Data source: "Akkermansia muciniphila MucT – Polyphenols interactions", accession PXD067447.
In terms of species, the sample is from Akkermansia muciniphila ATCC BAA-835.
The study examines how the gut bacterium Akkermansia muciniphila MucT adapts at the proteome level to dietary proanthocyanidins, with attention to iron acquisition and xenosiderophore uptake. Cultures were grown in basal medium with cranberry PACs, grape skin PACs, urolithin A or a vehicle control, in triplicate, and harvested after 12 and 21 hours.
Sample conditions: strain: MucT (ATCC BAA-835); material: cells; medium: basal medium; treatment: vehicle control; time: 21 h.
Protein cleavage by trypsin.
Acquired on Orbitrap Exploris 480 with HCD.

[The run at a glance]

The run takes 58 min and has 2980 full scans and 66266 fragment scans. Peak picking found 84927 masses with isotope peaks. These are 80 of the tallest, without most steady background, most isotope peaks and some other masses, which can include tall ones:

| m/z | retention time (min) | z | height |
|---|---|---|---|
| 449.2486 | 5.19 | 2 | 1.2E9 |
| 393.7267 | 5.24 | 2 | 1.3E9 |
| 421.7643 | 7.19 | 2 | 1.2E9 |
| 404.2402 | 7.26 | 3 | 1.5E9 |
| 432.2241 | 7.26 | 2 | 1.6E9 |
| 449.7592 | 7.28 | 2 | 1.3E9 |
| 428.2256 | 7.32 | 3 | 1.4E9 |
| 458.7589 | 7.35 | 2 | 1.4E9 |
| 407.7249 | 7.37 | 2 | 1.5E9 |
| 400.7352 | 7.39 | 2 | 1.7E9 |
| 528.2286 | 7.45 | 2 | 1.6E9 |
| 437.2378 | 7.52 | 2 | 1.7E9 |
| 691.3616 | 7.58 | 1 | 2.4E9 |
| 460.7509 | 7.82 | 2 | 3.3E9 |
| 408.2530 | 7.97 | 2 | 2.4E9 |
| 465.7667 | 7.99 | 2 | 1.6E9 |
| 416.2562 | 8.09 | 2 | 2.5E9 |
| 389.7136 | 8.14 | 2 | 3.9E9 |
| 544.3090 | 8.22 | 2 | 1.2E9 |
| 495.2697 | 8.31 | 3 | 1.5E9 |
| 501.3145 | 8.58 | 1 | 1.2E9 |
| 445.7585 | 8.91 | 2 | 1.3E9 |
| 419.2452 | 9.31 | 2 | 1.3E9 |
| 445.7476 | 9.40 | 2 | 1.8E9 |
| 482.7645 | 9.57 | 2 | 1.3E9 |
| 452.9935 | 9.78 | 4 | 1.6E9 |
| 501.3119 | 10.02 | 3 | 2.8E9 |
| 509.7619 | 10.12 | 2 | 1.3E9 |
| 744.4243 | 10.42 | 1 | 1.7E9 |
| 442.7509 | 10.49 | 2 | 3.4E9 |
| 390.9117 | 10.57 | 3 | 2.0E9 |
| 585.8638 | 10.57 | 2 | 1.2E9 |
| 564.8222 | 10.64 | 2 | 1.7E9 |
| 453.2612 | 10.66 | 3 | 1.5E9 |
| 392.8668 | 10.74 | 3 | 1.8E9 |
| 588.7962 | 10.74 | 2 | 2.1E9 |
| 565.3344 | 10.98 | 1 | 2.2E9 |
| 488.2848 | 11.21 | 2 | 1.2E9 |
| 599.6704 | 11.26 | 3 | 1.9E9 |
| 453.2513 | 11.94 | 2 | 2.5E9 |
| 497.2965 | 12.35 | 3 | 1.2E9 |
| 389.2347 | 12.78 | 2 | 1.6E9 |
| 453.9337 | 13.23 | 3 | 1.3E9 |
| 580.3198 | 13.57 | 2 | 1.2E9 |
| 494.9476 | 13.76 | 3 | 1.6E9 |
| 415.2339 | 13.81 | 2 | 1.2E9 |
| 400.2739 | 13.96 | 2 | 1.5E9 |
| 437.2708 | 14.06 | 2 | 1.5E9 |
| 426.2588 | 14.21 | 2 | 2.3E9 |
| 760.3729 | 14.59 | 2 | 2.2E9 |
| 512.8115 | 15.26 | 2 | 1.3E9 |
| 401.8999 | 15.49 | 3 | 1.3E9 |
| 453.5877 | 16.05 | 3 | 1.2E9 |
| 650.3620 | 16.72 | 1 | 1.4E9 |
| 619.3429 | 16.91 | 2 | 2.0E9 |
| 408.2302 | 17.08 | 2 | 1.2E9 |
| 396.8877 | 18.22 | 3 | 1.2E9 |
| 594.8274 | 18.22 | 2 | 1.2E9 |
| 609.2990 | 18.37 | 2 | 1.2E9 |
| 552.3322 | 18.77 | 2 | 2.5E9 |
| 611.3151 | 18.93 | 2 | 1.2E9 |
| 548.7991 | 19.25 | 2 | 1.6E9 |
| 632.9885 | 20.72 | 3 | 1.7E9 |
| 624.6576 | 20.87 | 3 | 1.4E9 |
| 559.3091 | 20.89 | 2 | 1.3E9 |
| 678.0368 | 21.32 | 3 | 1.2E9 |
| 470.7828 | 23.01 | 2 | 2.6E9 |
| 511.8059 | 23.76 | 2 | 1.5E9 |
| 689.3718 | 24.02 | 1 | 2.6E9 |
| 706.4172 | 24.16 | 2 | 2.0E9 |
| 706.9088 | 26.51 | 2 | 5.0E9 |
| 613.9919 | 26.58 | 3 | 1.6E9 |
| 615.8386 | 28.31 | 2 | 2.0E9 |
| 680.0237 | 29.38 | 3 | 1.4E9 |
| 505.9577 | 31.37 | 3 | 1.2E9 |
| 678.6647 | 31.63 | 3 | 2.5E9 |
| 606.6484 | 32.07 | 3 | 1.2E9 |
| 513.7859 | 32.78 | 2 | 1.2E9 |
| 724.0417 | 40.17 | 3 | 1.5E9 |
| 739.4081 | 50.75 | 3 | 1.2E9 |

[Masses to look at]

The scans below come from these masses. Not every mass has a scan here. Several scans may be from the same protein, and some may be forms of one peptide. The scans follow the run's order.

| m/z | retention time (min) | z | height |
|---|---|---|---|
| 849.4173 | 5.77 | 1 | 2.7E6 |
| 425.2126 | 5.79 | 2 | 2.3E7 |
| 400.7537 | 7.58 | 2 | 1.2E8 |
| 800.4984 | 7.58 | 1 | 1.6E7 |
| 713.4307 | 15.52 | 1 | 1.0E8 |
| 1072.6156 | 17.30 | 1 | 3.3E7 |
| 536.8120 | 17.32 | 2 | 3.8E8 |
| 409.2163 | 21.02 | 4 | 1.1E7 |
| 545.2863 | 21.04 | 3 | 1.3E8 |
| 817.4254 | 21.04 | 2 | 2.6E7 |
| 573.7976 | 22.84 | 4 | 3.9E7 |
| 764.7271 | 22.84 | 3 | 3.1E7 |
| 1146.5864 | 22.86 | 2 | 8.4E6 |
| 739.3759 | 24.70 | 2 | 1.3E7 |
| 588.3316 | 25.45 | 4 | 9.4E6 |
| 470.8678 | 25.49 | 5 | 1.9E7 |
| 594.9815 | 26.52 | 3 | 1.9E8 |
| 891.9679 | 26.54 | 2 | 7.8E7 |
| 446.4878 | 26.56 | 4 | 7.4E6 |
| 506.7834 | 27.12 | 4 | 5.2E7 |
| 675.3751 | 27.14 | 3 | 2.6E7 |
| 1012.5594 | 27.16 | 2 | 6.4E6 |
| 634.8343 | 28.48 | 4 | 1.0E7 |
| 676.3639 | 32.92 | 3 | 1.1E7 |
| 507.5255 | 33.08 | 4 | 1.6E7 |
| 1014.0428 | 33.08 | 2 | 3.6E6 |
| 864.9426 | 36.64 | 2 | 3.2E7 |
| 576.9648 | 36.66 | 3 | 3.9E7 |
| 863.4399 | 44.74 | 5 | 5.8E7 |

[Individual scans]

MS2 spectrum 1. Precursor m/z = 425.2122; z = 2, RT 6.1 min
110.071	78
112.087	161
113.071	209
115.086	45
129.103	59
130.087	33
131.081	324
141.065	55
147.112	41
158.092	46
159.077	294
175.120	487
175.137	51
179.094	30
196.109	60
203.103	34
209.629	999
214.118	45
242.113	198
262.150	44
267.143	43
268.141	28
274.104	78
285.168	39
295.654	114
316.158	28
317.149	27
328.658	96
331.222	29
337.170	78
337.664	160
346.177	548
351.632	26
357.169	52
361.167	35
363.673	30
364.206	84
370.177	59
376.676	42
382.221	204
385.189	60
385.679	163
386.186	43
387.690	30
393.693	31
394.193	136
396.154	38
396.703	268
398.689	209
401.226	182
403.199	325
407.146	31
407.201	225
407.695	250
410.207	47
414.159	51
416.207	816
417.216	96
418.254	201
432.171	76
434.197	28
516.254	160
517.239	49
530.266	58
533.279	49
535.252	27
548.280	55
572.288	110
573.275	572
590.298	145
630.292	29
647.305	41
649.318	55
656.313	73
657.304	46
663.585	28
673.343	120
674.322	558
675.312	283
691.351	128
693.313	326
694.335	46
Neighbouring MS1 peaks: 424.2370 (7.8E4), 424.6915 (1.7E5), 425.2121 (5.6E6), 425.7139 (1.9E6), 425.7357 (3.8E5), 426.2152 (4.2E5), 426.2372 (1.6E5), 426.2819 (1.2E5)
Suggested sequence: GTTGDSRR 0.99
Protein: Glycosyl hydrolase (Amuc_1120, B2UR61)
Fragment ions: 112.09 imm(R-NH3); 131.08 a2; 141.07 b2-H2O; 158.09 y1-NH3; 159.08 b2; 175.12 y1; 203.10 int TT; 242.11 b3-H2O; 267.14 y4^2; 274.10 int TGD; 295.65 y5^2; 317.15 b4; 331.22 y2; 337.17 y6-H2O^2; 337.66 y6-NH3^2; 346.18 y6^2; 396.70 y7^2; 401.23 y3-NH3; 414.16 b5-H2O; 416.21 precursor-H2O^2; 418.25 y3; 432.17 b5; 516.25 y4-NH3; 533.28 y4; 572.29 y5-H2O; 573.28 y5-NH3; 590.30 y5; 657.30 b7-H2O; 673.34 y6-H2O; 674.32 y6-NH3; 675.31 b7; 691.35 y6

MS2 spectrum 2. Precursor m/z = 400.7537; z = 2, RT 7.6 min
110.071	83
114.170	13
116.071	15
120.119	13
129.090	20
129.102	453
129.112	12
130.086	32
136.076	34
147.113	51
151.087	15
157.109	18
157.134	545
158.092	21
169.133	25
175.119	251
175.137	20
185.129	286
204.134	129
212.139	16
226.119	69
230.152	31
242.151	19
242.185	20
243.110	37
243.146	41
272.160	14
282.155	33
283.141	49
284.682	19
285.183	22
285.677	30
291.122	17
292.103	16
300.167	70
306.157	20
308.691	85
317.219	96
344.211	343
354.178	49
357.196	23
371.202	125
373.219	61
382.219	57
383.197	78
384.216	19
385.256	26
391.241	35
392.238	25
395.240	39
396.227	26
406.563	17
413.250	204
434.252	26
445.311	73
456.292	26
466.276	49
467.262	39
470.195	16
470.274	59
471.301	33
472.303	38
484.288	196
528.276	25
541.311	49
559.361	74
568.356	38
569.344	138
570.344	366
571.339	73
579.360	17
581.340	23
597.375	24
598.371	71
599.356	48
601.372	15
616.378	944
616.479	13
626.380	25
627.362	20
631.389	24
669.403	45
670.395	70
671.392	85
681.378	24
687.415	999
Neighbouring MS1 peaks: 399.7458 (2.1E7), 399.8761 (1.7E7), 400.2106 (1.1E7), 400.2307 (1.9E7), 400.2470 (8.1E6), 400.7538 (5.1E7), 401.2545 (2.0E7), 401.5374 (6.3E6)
Suggested sequence: LAGNKIGK 0.99
Protein: Glycosyl hydrolase (Amuc_1120, B2UR61)
Fragment ions: 129.10 y1-H2O; 130.09 y1-NH3; 147.11 y1; 157.13 a2; 185.13 b2; 204.13 y2; 242.15 b3; 242.19 int KI; 243.11 int AGN; 243.15 int NK; 300.17 int GNK; 308.69 y6^2; 317.22 y3; 344.21 y7^2; 371.20 int AGNK; 392.24 precursor-NH3^2; 413.25 int GNKI; 445.31 y4; 456.29 a5; 466.28 b5-H2O; 467.26 b5-NH3; 484.29 b5; 559.36 y5; 579.36 b6-H2O; 597.38 b6; 599.36 y6-NH3; 616.38 y6; 687.42 y7

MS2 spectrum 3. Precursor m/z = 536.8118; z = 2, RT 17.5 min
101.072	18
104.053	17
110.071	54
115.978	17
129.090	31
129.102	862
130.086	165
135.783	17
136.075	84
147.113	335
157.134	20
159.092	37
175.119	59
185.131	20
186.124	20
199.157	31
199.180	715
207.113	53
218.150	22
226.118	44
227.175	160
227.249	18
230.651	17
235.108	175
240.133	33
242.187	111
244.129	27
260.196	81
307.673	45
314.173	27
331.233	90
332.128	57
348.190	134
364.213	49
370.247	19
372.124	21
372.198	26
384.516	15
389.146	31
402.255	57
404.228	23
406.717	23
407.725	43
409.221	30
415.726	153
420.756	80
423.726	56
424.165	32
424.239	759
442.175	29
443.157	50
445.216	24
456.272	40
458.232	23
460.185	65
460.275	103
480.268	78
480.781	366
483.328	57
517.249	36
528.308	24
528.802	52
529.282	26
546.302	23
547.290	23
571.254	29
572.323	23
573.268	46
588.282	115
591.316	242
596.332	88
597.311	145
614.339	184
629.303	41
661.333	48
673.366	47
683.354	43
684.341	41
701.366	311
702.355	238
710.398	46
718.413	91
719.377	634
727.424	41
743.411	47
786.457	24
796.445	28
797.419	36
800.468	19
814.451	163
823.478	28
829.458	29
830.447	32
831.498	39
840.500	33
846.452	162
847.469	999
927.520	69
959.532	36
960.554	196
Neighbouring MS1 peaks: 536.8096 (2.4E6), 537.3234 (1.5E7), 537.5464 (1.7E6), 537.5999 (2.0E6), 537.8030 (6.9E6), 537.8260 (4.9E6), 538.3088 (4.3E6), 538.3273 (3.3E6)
Suggested sequence: ILGKDAAWAK 0.99
Protein: Glycosyl hydrolase (Amuc_1120, B2UR61)
Fragment ions: 129.10 y1-H2O; 130.09 y1-NH3; 147.11 y1; 159.09 imm(W); 199.18 a2; 218.15 y2; 227.18 b2; 404.23 y3; 423.73 y8^2; 480.27 y9^2; 529.28 y5-NH3; 546.30 y5; 661.33 y6; 846.45 y8; 959.53 y9

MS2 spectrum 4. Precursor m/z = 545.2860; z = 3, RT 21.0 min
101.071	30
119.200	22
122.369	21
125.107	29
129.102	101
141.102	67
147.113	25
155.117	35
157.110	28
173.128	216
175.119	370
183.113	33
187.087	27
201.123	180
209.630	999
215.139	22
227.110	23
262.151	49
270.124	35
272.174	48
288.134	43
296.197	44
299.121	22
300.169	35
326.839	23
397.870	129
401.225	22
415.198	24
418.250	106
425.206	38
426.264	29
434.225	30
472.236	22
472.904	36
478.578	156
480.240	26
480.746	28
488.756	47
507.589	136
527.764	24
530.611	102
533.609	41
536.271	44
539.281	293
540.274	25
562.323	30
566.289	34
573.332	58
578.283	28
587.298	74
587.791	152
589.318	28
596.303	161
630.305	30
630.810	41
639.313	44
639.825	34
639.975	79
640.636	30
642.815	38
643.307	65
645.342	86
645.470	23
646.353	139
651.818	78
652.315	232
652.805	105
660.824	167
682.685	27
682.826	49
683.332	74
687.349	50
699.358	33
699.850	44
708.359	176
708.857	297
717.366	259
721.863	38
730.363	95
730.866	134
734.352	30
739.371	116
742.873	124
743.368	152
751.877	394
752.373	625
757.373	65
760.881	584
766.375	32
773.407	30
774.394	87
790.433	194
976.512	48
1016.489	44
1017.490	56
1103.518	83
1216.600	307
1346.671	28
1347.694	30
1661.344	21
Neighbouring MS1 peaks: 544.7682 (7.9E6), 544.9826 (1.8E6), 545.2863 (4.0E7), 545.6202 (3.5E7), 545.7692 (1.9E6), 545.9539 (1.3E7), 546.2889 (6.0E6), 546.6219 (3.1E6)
Relative to scan 1, the neutral mass is about 784.43 Da heavier. The peaks in common include that scan's y1 and y3. Shifted by that mass: that scan's b5 to 1216.60 (b11 here).
Suggested sequence: LSLEWRGTTGDSRR 0.99
Protein: Glycosyl hydrolase (Amuc_1120, B2UR61)
Fragment ions: 157.11 y1-H2O; 173.13 a2; 175.12 y1; 183.11 b2-H2O; 201.12 b2; 209.63 y3^2; 296.20 b3-H2O; 401.23 y3-NH3; 418.25 y3; 425.21 y8^2; 478.58 y12^3; 507.59 y13^3; 539.28 precursor-H2O^3; 587.30 y10-H2O^2; 587.79 y10-NH3^2; 596.30 y10^2; 643.31 b12-H2O^2; 651.82 y11-H2O^2; 652.32 b12^2; 660.82 y11^2; 708.36 y12-H2O^2; 708.86 y12-NH3^2; 717.37 y12^2; 730.36 b13^2; 730.87 b13^2 M+1; 751.88 y13-H2O^2; 752.37 y13-NH3^2; 760.88 y13^2; 1216.60 b11
Likely co-fragmented peptide: LWDIKTGEK, 2+, precursor 545.30. Ions: 147.11 y1; 300.17 b2; 415.20 b3; 434.23 y4; 562.32 y5; 790.43 y7; 976.51 y8

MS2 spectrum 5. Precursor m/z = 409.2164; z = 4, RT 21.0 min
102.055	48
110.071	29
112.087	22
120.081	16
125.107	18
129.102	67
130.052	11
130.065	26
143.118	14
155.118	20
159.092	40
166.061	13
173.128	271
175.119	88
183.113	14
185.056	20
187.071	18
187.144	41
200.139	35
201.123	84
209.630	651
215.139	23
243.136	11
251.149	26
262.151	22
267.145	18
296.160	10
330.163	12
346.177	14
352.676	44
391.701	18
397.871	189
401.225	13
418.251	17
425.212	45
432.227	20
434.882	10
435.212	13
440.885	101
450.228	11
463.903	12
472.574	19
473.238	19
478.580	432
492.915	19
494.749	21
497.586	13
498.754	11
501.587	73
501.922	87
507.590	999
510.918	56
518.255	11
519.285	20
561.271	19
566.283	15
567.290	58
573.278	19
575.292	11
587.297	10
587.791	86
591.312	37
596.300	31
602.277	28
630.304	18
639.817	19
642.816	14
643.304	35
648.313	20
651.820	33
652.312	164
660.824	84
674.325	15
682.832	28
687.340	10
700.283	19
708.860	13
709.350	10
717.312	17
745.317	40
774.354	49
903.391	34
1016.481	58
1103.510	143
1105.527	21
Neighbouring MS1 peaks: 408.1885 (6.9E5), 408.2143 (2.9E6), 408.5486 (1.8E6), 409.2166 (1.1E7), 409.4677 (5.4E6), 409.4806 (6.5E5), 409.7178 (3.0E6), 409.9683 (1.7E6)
The same neutral mass as scan 4, in a different charge state and at about the same time. Recurring here: scan 4's y1, y3, y3^2, y8^2, y10^2, y11^2, y12^3 and y13^3.
Suggested sequence: LSLEWRGTTGDSRR 0.99
Protein: Glycosyl hydrolase (Amuc_1120, B2UR61)
Fragment ions: 102.06 imm(E); 112.09 imm(R-NH3); 159.09 imm(W); 173.13 a2; 175.12 y1; 183.11 b2-H2O; 201.12 b2; 209.63 y3^2; 215.14 int LE-CO; 243.14 int LE; 267.15 y4^2; 346.18 y6^2; 397.87 y10^3; 401.23 y3-NH3; 418.25 y3; 425.21 y8^2; 440.89 y11^3; 478.58 y12^3; 494.75 y9-NH3^2; 507.59 y13^3; 573.28 y5-NH3; 587.30 y10-H2O^2; 587.79 y10-NH3^2; 596.30 y10^2; 651.82 y11-H2O^2; 652.31 b12^2; 660.82 y11^2; 674.33 y6-NH3

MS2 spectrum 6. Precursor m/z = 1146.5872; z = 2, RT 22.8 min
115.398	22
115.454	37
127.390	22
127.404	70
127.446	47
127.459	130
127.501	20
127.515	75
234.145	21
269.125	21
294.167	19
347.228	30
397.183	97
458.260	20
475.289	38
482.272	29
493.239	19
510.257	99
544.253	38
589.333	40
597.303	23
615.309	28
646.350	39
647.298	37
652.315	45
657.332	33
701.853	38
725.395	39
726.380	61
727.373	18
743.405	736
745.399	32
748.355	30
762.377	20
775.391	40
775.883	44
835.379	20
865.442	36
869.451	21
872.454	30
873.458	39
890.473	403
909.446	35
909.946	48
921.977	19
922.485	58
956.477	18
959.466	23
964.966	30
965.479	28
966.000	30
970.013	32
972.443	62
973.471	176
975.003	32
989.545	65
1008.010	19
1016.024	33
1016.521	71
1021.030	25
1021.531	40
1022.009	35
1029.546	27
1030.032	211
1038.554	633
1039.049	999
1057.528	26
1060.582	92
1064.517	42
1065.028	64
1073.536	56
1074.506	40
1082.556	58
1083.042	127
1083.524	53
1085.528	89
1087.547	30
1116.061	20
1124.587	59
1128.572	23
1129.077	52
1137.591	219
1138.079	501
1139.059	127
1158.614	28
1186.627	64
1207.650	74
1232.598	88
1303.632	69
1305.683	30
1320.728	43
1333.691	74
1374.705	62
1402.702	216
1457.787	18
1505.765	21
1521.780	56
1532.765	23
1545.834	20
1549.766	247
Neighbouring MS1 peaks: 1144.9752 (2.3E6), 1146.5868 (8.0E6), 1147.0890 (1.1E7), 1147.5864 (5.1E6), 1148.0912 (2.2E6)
Suggested sequence: TDHRHTSHLFAVFPGNQISK 0.99
Protein: Glycosyl hydrolase (Amuc_1120, B2UR61)
Fragment ions: 234.15 y2; 269.13 int PGN; 294.17 int HR; 347.23 y3; 397.18 int PGNQ; 458.26 y4-NH3; 475.29 y4; 589.33 y5; 597.30 int PGNQIS; 646.35 y6; 647.30 b5; 652.32 b11^2; 701.85 b12^2; 725.40 y7-H2O; 726.38 y7-NH3; 743.41 y7; 748.36 b6; 775.39 b13^2; 835.38 b7; 872.45 y8-H2O; 873.46 y8-NH3; 890.47 y8; 909.45 b16^2; 909.95 b16^2 M+1; 964.97 b17-NH3^2; 970.01 y17^2; 972.44 b8; 973.47 b17^2; 989.55 y9; 1029.55 y18-H2O^2; 1030.03 b18^2; 1038.55 y18^2; 1039.05 y18^2 M+1; 1057.53 a9; 1060.58 y10; 1064.52 b19-H2O^2; 1065.03 b19-NH3^2; 1073.54 b19^2; 1085.53 b9; 1087.55 y19-NH3^2; 1137.59 precursor-H2O^2; 1138.08 precursor-NH3^2; 1207.65 y11; 1232.60 b10; 1303.63 b11; 1320.73 y12; 1374.71 a12; 1402.70 b12; 1457.79 y13; 1521.78 a13; 1532.77 b13-NH3; 1549.77 b13

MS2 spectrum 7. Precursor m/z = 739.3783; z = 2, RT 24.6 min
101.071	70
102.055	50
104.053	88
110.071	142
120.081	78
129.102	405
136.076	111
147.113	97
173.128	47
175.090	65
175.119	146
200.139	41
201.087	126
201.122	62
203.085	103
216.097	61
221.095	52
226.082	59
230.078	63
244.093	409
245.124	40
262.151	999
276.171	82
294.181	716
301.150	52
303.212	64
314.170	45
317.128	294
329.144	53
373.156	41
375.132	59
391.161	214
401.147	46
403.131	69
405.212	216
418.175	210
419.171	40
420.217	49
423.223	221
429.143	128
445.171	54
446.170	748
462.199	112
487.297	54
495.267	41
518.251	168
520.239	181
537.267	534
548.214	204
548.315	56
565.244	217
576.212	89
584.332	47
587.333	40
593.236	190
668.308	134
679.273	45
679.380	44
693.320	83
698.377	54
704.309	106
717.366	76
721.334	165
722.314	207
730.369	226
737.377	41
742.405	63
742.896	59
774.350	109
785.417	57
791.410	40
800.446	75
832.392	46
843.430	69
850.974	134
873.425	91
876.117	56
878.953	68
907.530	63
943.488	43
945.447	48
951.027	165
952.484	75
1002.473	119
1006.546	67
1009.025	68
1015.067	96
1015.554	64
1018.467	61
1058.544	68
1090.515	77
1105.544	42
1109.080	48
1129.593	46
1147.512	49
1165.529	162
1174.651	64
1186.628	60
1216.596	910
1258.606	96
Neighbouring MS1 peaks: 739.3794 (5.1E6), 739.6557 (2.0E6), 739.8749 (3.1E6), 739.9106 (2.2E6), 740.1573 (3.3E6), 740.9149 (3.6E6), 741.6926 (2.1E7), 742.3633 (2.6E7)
Compared with scan 4, this peptide measures about 156.09 Da lighter. Recurring here: that scan's b2, b11 and y1. Shifted by that mass, divided by the ion's charge: scan 4's y3 to 262.15 (y2 here), y10^2 to 518.25 (y9^2 here).
Suggested sequence: LSLEWRGTTGDSR 0.98
Protein: Glycosyl hydrolase (Amuc_1120, B2UR61)
Fragment ions: 102.06 imm(E); 173.13 a2; 175.12 y1; 201.12 b2; 245.12 y2-NH3; 262.15 y2; 518.25 y9^2; 693.32 y7; 730.37 precursor-H2O^2; 785.42 b6; 832.39 y8-NH3; 943.49 b8; 1018.47 y9-NH3; 1147.51 y10-NH3; 1216.60 b11
Likely co-fragmented peptide: GGDVVGDHTVIFASDGERLELTHKASSR, 4+, precursor 739.13. Ions: 230.08 b3; 329.14 b4; 420.22 y4; 548.32 y5

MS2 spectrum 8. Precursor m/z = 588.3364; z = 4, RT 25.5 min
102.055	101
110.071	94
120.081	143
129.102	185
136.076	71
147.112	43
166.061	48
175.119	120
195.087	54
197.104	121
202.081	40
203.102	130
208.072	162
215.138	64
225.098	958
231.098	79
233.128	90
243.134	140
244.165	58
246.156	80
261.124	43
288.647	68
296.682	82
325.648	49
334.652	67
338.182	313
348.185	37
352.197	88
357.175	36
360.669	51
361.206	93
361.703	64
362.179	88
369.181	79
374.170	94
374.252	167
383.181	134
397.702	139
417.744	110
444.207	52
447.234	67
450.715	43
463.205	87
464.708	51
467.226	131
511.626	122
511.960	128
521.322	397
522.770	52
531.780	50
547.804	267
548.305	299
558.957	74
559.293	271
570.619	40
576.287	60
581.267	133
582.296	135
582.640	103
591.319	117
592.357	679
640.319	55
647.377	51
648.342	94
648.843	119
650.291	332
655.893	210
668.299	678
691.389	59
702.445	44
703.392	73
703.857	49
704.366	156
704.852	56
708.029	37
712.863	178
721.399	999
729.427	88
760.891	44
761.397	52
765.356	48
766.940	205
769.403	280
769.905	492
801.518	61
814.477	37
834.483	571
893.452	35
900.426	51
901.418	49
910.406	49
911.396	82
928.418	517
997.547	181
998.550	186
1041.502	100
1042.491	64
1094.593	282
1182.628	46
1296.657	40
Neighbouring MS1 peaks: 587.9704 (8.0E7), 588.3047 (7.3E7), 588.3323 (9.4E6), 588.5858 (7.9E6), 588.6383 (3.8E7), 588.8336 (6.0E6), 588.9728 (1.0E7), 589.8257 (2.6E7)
Suggested sequence: HTSHLFAVFPGNQISKLKTPK 0.90
Protein: Glycosyl hydrolase (Amuc_1120, B2UR61)
Fragment ions: 110.07 imm(H); 120.08 imm(F); 129.10 y1-H2O; 147.11 y1; 244.17 y2; 288.65 b5^2; 362.18 b6^2; 397.70 b7^2; 447.23 b8^2; 463.21 b4; 576.29 b5; 647.38 y12-NH3^2; 655.89 y12^2; 729.43 y13^2; 801.52 y7; 814.48 y15^2; 893.45 b8
Likely co-fragmented peptide: SHLENSPYLEAFKAR, 3+, precursor 587.97. Ions: 175.12 y1; 225.10 b2; 246.16 y2; 338.18 b3; 374.25 y3; 467.23 b4; 521.32 y4; 581.27 b5; 592.36 y5; 668.30 b6; 721.40 y6; 765.36 b7; 834.48 y7; 928.42 b8; 997.55 y8; 1041.50 b9; 1094.59 y9

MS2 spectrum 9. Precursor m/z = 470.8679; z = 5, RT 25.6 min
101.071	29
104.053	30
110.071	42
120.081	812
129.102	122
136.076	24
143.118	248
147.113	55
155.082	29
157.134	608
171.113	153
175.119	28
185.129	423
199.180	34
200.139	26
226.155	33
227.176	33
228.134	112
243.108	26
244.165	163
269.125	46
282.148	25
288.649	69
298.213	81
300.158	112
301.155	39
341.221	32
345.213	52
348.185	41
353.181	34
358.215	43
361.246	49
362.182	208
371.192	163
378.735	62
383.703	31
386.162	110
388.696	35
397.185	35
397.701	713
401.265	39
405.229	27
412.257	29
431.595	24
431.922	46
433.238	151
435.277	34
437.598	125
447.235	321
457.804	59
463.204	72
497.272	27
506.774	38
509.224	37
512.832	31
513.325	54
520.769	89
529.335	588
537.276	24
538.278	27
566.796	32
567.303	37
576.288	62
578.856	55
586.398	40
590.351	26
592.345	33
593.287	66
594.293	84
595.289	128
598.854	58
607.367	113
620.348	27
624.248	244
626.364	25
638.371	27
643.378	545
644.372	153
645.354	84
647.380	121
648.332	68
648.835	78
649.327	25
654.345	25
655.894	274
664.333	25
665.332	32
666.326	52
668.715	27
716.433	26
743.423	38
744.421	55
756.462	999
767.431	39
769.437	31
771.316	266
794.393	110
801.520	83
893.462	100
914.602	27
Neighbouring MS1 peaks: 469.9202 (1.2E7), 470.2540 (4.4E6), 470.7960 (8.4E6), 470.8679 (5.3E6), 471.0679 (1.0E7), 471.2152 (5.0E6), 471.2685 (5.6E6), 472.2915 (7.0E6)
Same neutral mass as scan 8, in a different charge state and at about the same time. The peaks in common include that scan's b6^2, b7^2, b8, b8^2, y1, y2, y7 and y12^2.
Suggested sequence: HTSHLFAVFPGNQISKLKTPK 0.99
Protein: Glycosyl hydrolase (Amuc_1120, B2UR61)
Fragment ions: 101.07 imm(Q); 110.07 imm(H); 120.08 imm(F); 129.10 y1-H2O; 147.11 y1; 226.16 y2-H2O; 244.17 y2; 269.13 int PGN; 288.65 b5^2; 345.21 y3; 353.18 b6-H2O^2; 362.18 b6^2; 388.70 b7-H2O^2; 397.19 int PGNQ; 397.70 b7^2; 401.27 y7^2; 437.60 y12^3; 447.24 b8^2; 457.80 y8^2; 463.20 b4; 512.83 y9-H2O^2; 513.33 y9-NH3^2; 520.77 b9^2; 576.29 b5; 578.86 y10^2; 592.35 y16^3; 598.85 y11-NH3^2; 607.37 y11^2; 647.38 y12-NH3^2; 655.89 y12^2; 794.39 b7; 801.52 y7; 893.46 b8; 914.60 y8
Likely co-fragmented peptide: ALLNPATLK, 2+, precursor 470.80. Ions: 185.13 b2; 298.21 b3; 361.25 y3; 412.26 b4; 529.34 y5; 643.38 y6; 756.46 y7

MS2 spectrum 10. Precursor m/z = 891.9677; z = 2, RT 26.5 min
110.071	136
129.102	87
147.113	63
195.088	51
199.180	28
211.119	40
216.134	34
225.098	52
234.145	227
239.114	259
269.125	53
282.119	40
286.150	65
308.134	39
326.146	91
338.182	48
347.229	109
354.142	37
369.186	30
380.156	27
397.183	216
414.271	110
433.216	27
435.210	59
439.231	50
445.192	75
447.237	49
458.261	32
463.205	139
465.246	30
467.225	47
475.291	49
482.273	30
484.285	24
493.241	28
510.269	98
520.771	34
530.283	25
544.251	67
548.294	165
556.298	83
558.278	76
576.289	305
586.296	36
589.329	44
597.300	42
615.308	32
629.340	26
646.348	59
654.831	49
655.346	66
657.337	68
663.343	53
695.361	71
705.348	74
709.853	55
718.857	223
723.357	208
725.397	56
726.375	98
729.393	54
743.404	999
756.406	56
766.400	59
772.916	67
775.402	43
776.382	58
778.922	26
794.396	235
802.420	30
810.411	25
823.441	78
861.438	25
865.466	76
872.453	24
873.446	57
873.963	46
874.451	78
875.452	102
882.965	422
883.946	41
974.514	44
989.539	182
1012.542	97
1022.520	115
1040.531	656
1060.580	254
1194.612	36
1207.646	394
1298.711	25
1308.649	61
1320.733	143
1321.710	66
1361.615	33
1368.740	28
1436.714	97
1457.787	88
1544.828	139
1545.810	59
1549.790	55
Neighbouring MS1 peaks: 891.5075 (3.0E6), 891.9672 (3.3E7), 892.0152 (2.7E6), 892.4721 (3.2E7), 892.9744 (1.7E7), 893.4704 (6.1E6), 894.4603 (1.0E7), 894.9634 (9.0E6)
Relative to scan 6, this peptide measures about 509.24 Da lighter. The peaks in common include scan 6's y5, y6, y7, y9, y10, y11, y12 and y13. Moved by the same mass: that scan's b6 to 239.11 (b2 here), b7 to 326.15 (b3 here), b8 to 463.21 (b4 here), b9 to 576.29 (b5 here), b10 to 723.36 (b6 here).
Suggested sequence: HTSHLFAVFPGNQISK 0.99
Protein: Glycosyl hydrolase (Amuc_1120, B2UR61)
Fragment ions: 110.07 imm(H); 129.10 y1-H2O; 147.11 y1; 211.12 a2; 216.13 y2-H2O; 225.10 int SH; 234.15 y2; 239.11 b2; 269.13 int PGN; 308.13 b3-H2O; 326.15 b3; 338.18 int SHL; 347.23 y3; 397.18 int PGNQ; 435.21 a4; 439.23 int TSHL; 445.19 b4-H2O; 447.24 b8^2; 458.26 y4-NH3; 463.21 b4; 465.25 int FAVF; 475.29 y4; 510.27 int PGNQI; 520.77 b9^2; 548.29 a5; 558.28 b5-H2O; 576.29 b5; 589.33 y5; 597.30 int PGNQIS; 646.35 y6; 654.83 b12^2; 695.36 a6; 705.35 b6-H2O; 709.85 b13-H2O^2; 718.86 b13^2; 723.36 b6; 725.40 y7-H2O; 726.38 y7-NH3; 729.39 y13^2; 743.40 y7; 766.40 b14-H2O^2; 772.92 y14^2; 775.40 b14^2; 776.38 b7-H2O; 794.40 b7; 823.44 y15^2; 873.45 y8-NH3; 875.45 b8-H2O; 882.97 precursor-H2O^2; 989.54 y9; 1012.54 a9; 1022.52 b9-H2O; 1040.53 b9; 1060.58 y10; 1194.61 b11; 1207.65 y11; 1308.65 b12; 1320.73 y12; 1436.71 b13; 1457.79 y13; 1544.83 y14; 1549.79 b14

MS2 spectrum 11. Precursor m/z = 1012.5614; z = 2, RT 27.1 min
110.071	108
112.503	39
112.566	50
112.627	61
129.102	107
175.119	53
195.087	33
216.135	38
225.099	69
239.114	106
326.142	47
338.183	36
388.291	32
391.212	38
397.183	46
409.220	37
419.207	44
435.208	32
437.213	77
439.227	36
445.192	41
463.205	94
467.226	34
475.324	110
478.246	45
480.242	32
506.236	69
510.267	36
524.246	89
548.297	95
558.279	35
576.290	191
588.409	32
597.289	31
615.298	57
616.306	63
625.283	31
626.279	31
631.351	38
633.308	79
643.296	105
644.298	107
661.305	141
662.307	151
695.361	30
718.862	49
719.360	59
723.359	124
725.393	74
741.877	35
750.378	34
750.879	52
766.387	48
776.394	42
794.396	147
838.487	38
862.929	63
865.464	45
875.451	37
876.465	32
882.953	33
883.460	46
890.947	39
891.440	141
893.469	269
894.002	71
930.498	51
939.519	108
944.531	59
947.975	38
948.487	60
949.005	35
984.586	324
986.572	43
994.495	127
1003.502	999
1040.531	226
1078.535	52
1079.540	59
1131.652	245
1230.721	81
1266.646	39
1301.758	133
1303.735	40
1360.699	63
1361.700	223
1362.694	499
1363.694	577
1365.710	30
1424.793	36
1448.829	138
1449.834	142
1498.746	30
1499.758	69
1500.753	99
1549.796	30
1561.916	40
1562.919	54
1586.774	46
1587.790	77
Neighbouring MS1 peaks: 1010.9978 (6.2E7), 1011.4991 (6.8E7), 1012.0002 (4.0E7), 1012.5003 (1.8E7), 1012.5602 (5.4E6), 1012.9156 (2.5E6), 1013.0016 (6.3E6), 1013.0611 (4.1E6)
Compared with scan 10, this peptide measures about 241.19 Da heavier. Shared peaks include scan 10's b2, b4, b5, b6, b7, b9, b13^2 and b14. Moved by the same mass: that scan's y1 to 388.29 (y3 here), y2 to 475.32 (y4 here), y3 to 588.41 (y5 here), y7 to 984.59 (y9 here), y9 to 1230.72 (y11 here).
Suggested sequence: HTSHLFAVFPGNQISKLK 0.99
Protein: Glycosyl hydrolase (Amuc_1120, B2UR61)
Fragment ions: 110.07 imm(H); 129.10 y1-H2O; 239.11 b2; 338.18 int SHL; 388.29 y3; 397.18 int PGNQ; 435.21 a4; 439.23 int TSHL; 445.19 b4-H2O; 463.21 b4; 475.32 y4; 510.27 int PGNQI; 548.30 a5; 558.28 b5-H2O; 576.29 b5; 588.41 y5; 695.36 a6; 718.86 b13^2; 719.36 b13^2 M+1; 723.36 b6; 794.40 b7; 865.46 a8; 875.45 b8-H2O; 893.47 b8; 930.50 b17-H2O^2; 984.59 y9; 1040.53 b9; 1131.65 y10; 1230.72 y11; 1301.76 y12; 1448.83 y13; 1449.83 y13 M+1; 1549.80 b14; 1561.92 y14; 1562.92 y14 M+1
Likely co-fragmented peptide: EIGHSHPSVSNIVGEMTAR, 2+, precursor 1011.00. Ions: 175.12 y1; 437.21 b4; 478.25 y4; 524.25 b5; 661.31 b6; 876.47 y8; 1360.70 y13

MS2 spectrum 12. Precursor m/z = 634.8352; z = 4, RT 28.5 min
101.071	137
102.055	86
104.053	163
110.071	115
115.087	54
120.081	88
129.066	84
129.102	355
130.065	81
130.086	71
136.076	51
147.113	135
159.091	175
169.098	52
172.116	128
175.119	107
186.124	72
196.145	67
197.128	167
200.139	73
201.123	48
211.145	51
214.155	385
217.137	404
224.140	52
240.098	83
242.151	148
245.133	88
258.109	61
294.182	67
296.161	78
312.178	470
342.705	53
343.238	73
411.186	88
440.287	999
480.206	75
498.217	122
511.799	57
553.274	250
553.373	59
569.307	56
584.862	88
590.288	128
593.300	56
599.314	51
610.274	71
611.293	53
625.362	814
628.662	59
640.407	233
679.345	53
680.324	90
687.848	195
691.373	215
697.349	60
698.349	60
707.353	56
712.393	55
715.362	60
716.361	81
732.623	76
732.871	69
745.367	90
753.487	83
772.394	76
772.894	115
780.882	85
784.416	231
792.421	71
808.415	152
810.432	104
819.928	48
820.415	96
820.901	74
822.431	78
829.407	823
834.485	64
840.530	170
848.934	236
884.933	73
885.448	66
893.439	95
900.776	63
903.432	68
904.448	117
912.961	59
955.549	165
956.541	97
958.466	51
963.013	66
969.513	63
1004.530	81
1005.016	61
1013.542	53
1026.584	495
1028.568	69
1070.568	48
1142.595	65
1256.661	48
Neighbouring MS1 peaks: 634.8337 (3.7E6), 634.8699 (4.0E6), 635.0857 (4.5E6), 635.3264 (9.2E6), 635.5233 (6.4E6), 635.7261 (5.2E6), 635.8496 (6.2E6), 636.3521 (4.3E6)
Suggested sequence: IGKEGNLQEWMIDRIPKTDHR 0.99
Protein: Glycosyl hydrolase (Amuc_1120, B2UR61)
Fragment ions: 101.07 imm(Q); 102.06 imm(E); 104.05 imm(M); 110.07 imm(H); 159.09 imm(W); 175.12 y1; 312.18 y2; 511.80 y8^2; 569.31 y9^2; 599.31 b6; 691.37 y11^2; 712.39 b7; 784.42 y12^2; 808.42 y20^3; 848.93 y13^2; 904.45 y14-NH3^2; 912.96 y14^2; 969.51 b9
Likely co-fragmented peptide: QIADSLSIPPVK, 2+, precursor 634.37. Ions: 147.11 y1; 242.15 b2; 440.29 y4; 553.37 y5; 640.41 y6; 715.36 b7; 753.49 y7; 955.55 y9; 1026.58 y10

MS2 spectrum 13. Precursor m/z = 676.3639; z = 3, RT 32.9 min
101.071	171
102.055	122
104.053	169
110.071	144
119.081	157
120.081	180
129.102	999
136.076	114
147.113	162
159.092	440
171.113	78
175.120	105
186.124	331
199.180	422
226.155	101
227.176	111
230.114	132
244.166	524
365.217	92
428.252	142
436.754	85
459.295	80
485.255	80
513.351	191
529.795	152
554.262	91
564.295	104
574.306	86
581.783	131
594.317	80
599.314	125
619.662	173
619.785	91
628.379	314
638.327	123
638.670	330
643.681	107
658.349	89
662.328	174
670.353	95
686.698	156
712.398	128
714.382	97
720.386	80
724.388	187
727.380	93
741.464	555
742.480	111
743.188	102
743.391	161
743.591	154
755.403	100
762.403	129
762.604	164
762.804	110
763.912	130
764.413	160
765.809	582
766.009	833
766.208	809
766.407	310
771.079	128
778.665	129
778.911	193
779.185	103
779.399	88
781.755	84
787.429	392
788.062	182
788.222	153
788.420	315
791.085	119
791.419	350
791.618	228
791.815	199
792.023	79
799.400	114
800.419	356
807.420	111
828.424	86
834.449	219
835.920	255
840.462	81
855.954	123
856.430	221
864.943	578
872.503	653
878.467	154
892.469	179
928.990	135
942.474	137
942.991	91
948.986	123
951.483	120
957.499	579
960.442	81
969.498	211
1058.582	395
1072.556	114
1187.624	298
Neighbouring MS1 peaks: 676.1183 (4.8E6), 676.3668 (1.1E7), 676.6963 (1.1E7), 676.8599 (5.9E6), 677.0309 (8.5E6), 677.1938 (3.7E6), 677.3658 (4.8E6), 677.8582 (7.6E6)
Relative to scan 12, the neutral mass is about 509.24 Da lighter. Shared peaks include scan 12's b6, b7 and b9. Moved by the same mass, divided by the ion's charge: scan 12's y11^2 to 436.75 (y7^2 here), y12^2 to 529.80 (y8^2 here), y13^2 to 594.32 (y9^2 here), y14^2 to 658.35 (y10^2 here), y20^3 to 638.67 (y16^3 here).
Suggested sequence: IGKEGNLQEWMIDRIPK 0.99
Protein: Glycosyl hydrolase (Amuc_1120, B2UR61)
Fragment ions: 101.07 imm(Q); 102.06 imm(E); 104.05 imm(M); 129.10 y1-H2O; 147.11 y1; 159.09 imm(W); 171.11 b2; 226.16 y2-H2O; 244.17 y2; 428.25 b4; 436.75 y7^2; 485.26 b9^2; 513.35 y4; 529.80 y8^2; 594.32 y9^2; 599.31 b6; 619.66 y15^3; 628.38 y5; 638.67 y16^3; 658.35 y10^2; 670.35 precursor-H2O^3; 712.40 b7; 741.46 y6; 791.42 y13-H2O^2; 800.42 y13^2; 835.92 b14^2; 840.46 b8; 856.43 y14-NH3^2; 864.94 y14^2; 872.50 y7; 892.47 b15^2; 928.99 y15^2; 948.99 y16-NH3^2; 951.48 b9-H2O; 957.50 y16^2; 969.50 b9; 1058.58 y8; 1187.62 y9

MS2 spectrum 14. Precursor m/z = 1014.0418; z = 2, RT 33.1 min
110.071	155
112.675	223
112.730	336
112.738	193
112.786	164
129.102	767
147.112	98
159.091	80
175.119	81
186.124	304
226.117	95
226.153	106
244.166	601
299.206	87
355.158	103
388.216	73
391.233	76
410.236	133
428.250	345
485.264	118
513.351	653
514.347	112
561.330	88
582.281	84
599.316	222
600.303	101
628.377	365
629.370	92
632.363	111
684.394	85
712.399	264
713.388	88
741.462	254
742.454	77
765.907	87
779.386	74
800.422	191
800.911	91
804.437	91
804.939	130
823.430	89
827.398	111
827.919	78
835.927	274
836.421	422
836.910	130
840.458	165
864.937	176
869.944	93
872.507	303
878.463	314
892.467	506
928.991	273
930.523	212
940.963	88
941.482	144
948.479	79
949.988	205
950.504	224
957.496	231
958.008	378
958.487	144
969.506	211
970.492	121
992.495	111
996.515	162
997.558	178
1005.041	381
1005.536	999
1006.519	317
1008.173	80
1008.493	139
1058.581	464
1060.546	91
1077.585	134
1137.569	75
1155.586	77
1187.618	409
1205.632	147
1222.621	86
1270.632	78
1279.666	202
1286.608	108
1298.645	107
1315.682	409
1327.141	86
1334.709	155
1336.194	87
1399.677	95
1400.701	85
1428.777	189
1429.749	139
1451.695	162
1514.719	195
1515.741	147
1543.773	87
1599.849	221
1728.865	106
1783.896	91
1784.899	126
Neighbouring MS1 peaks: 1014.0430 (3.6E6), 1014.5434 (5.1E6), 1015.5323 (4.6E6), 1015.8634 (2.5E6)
Same neutral mass as scan 13, at another charge and at about the same time. The peaks in common include that scan's y6, y7, y8, y9, y13^2, y14^2, y15^2 and y16^2.
Suggested sequence: IGKEGNLQEWMIDRIPK 0.99
Protein: Glycosyl hydrolase (Amuc_1120, B2UR61)
Fragment ions: 129.10 y1-H2O; 147.11 y1; 159.09 imm(W); 186.12 int GK; 226.15 y2-H2O; 244.17 y2; 299.21 b3; 410.24 b4-H2O; 428.25 b4; 485.26 b5; 513.35 y4; 582.28 b6-NH3; 599.32 b6; 628.38 y5; 712.40 b7; 741.46 y6; 800.42 y13^2; 823.43 b8-NH3; 827.40 b14-NH3^2; 835.93 b14^2; 836.42 b14^2 M+1; 840.46 b8; 864.94 y14^2; 872.51 y7; 892.47 b15^2; 928.99 y15^2; 948.48 y16-H2O^2; 957.50 y16^2; 969.51 b9; 1005.04 precursor-H2O^2; 1005.54 precursor-NH3^2; 1058.58 y8; 1137.57 b10-H2O; 1155.59 b10; 1187.62 y9; 1286.61 b11; 1298.65 y10-NH3; 1315.68 y10; 1399.68 b12; 1428.78 y11; 1514.72 b13; 1599.85 y13; 1728.87 y14; 1783.90 b15; 1784.90 b15 M+1

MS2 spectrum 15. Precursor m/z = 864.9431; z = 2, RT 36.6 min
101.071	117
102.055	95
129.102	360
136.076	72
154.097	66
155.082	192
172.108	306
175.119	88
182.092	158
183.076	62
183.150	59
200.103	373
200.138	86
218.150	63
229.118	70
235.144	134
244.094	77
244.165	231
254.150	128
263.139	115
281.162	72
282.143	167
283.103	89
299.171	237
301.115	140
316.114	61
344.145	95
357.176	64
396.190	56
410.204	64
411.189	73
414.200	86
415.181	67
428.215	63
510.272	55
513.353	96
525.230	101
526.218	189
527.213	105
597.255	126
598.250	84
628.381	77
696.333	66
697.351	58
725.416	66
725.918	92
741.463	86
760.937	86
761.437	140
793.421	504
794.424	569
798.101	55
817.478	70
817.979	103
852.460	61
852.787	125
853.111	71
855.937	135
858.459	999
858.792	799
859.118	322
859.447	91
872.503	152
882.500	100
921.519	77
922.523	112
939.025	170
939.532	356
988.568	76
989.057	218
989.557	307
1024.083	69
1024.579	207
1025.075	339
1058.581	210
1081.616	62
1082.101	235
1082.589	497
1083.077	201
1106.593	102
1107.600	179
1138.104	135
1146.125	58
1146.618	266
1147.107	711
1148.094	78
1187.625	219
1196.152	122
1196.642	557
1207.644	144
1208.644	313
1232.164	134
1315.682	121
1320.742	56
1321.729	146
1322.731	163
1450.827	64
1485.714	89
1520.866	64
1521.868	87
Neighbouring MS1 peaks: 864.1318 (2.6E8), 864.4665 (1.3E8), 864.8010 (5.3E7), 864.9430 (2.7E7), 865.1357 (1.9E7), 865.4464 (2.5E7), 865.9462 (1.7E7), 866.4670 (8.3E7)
Compared with scan 14, this peptide measures about 298.20 Da lighter. Recurring here: scan 14's y2, y4, y5, y6, y7, y8, y9 and y10. Shifted by that mass: scan 14's b6 to 301.12 (b3 here), b7 to 414.20 (b4 here), b15 to 1485.71 (b12 here).
Suggested sequence: EGNLQEWMIDRIPK 0.90
Protein: Glycosyl hydrolase (Amuc_1120, B2UR61)
Fragment ions: 101.07 imm(Q); 102.06 a1; 129.10 y1-H2O; 244.17 y2; 283.10 b3-H2O; 301.12 b3; 396.19 b4-H2O; 414.20 b4; 513.35 y4; 525.23 b5-NH3; 628.38 y5; 741.46 y6; 855.94 precursor-H2O^2; 872.50 y7; 1058.58 y8; 1187.63 y9; 1315.68 y10; 1485.71 b12
Likely co-fragmented peptide: QAVEDAVNEIAKITGQKPSVTYAR, 3+, precursor 863.46. Ions: 175.12 y1; 200.10 b2; 299.17 b3; 428.22 b4; 793.42 y7; 921.52 y8; 1106.59 y10; 1207.64 y11

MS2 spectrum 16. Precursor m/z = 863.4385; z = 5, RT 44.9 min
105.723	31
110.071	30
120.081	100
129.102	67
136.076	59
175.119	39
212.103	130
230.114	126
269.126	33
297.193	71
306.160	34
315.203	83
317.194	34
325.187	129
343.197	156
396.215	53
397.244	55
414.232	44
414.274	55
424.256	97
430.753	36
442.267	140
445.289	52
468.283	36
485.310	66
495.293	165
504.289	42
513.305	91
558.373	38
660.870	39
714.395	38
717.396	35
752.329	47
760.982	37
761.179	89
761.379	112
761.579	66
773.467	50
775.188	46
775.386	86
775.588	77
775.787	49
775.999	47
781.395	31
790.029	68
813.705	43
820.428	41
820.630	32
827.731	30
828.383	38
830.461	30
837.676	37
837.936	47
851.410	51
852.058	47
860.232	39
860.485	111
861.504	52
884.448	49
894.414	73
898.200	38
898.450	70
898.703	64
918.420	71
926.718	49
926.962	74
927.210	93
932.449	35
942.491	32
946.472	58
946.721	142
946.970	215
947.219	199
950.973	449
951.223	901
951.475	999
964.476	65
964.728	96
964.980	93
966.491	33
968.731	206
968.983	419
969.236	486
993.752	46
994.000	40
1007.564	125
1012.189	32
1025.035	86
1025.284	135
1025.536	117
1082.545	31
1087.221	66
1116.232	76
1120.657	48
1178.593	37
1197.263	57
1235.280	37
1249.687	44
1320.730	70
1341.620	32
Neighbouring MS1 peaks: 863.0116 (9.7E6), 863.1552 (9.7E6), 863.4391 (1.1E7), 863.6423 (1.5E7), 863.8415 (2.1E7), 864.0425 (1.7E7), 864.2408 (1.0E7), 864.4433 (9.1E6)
Suggested sequence: AGTLVAPNGWSPEHGPREDGVMHDQQLIAELFSNTIKAAR 0.45; AGTLVAPNGWSPEHGPREDGVMHDQQIIAELFSNTIKAAR 0.45
Leucine and isoleucine cannot be told apart here.
Protein: Glycosyl hydrolase (Amuc_1120, B2UR61)
Fragment ions for the first candidate: 110.07 imm(H); 120.08 imm(F); 175.12 y1; 212.10 b3-H2O; 230.11 b3; 269.13 int PNG; 315.20 a4; 317.19 y3; 325.19 b4-H2O; 343.20 b4; 414.27 a5; 424.26 b5-H2O; 430.75 y8^2; 442.27 b5; 445.29 y4; 485.31 a6; 495.29 b6-H2O; 504.29 y9^2; 513.31 b6; 558.37 y5; 660.87 y12^2; 773.47 y7; 860.49 y8; 1007.56 y9; 1087.22 y29^3; 1116.23 y30^3; 1120.66 y10; 1197.26 y32^3; 1235.28 y33^3; 1249.69 y11; 1320.73 y12

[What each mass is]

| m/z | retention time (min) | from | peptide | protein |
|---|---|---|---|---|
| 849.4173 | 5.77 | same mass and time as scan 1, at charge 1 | GTTGDSRR | Glycosyl hydrolase (B2UR61) |
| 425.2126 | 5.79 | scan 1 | GTTGDSRR | Glycosyl hydrolase (B2UR61) |
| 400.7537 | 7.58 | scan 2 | LAGNKIGK | Glycosyl hydrolase (B2UR61) |
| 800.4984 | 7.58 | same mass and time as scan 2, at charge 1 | LAGNKIGK | Glycosyl hydrolase (B2UR61) |
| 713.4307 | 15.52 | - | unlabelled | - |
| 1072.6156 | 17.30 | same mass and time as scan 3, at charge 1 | ILGKDAAWAK | Glycosyl hydrolase (B2UR61) |
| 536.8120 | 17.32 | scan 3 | ILGKDAAWAK | Glycosyl hydrolase (B2UR61) |
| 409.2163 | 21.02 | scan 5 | LSLEWRGTTGDSRR | Glycosyl hydrolase (B2UR61) |
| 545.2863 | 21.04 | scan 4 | LSLEWRGTTGDSRR | Glycosyl hydrolase (B2UR61) |
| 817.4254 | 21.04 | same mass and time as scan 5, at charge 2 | LSLEWRGTTGDSRR | Glycosyl hydrolase (B2UR61) |
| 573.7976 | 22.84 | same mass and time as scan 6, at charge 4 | TDHRHTSHLFAVFPGNQISK | Glycosyl hydrolase (B2UR61) |
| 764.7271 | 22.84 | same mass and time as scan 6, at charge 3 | TDHRHTSHLFAVFPGNQISK | Glycosyl hydrolase (B2UR61) |
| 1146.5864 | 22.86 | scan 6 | TDHRHTSHLFAVFPGNQISK | Glycosyl hydrolase (B2UR61) |
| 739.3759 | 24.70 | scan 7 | LSLEWRGTTGDSR | Glycosyl hydrolase (B2UR61) |
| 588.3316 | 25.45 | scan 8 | HTSHLFAVFPGNQISKLKTPK | Glycosyl hydrolase (B2UR61) |
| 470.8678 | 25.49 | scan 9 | HTSHLFAVFPGNQISKLKTPK | Glycosyl hydrolase (B2UR61) |
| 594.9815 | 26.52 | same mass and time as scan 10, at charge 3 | HTSHLFAVFPGNQISK | Glycosyl hydrolase (B2UR61) |
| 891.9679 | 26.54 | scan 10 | HTSHLFAVFPGNQISK | Glycosyl hydrolase (B2UR61) |
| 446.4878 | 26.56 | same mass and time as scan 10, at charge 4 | HTSHLFAVFPGNQISK | Glycosyl hydrolase (B2UR61) |
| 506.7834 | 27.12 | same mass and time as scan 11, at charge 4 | HTSHLFAVFPGNQISKLK | Glycosyl hydrolase (B2UR61) |
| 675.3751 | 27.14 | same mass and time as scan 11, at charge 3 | HTSHLFAVFPGNQISKLK | Glycosyl hydrolase (B2UR61) |
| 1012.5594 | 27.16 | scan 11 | HTSHLFAVFPGNQISKLK | Glycosyl hydrolase (B2UR61) |
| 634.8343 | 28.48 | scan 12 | IGKEGNLQEWMIDRIPKTDHR | Glycosyl hydrolase (B2UR61) |
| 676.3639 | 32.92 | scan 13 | IGKEGNLQEWMIDRIPK | Glycosyl hydrolase (B2UR61) |
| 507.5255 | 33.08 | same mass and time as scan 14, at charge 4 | IGKEGNLQEWMIDRIPK | Glycosyl hydrolase (B2UR61) |
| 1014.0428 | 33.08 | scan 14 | IGKEGNLQEWMIDRIPK | Glycosyl hydrolase (B2UR61) |
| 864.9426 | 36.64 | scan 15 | EGNLQEWMIDRIPK | Glycosyl hydrolase (B2UR61) |
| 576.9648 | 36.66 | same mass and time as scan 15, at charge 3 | EGNLQEWMIDRIPK | Glycosyl hydrolase (B2UR61) |
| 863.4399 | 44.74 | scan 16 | AGTLVAPNGWSPEHGPREDGVMHDQQLIAELFSNTIKAAR (I or L uncertain) | Glycosyl hydrolase (B2UR61) |

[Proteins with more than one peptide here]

- Scans 1, 2, 3, 4, 5, 6, 7, 8, 9, 10, 11, 12, 13, 14, 15 and 16: 13 peptides of Glycosyl hydrolase (Amuc_1120, B2UR61). These scans cover residues 529-578, 587-633 and 640-653 of its 796 residues.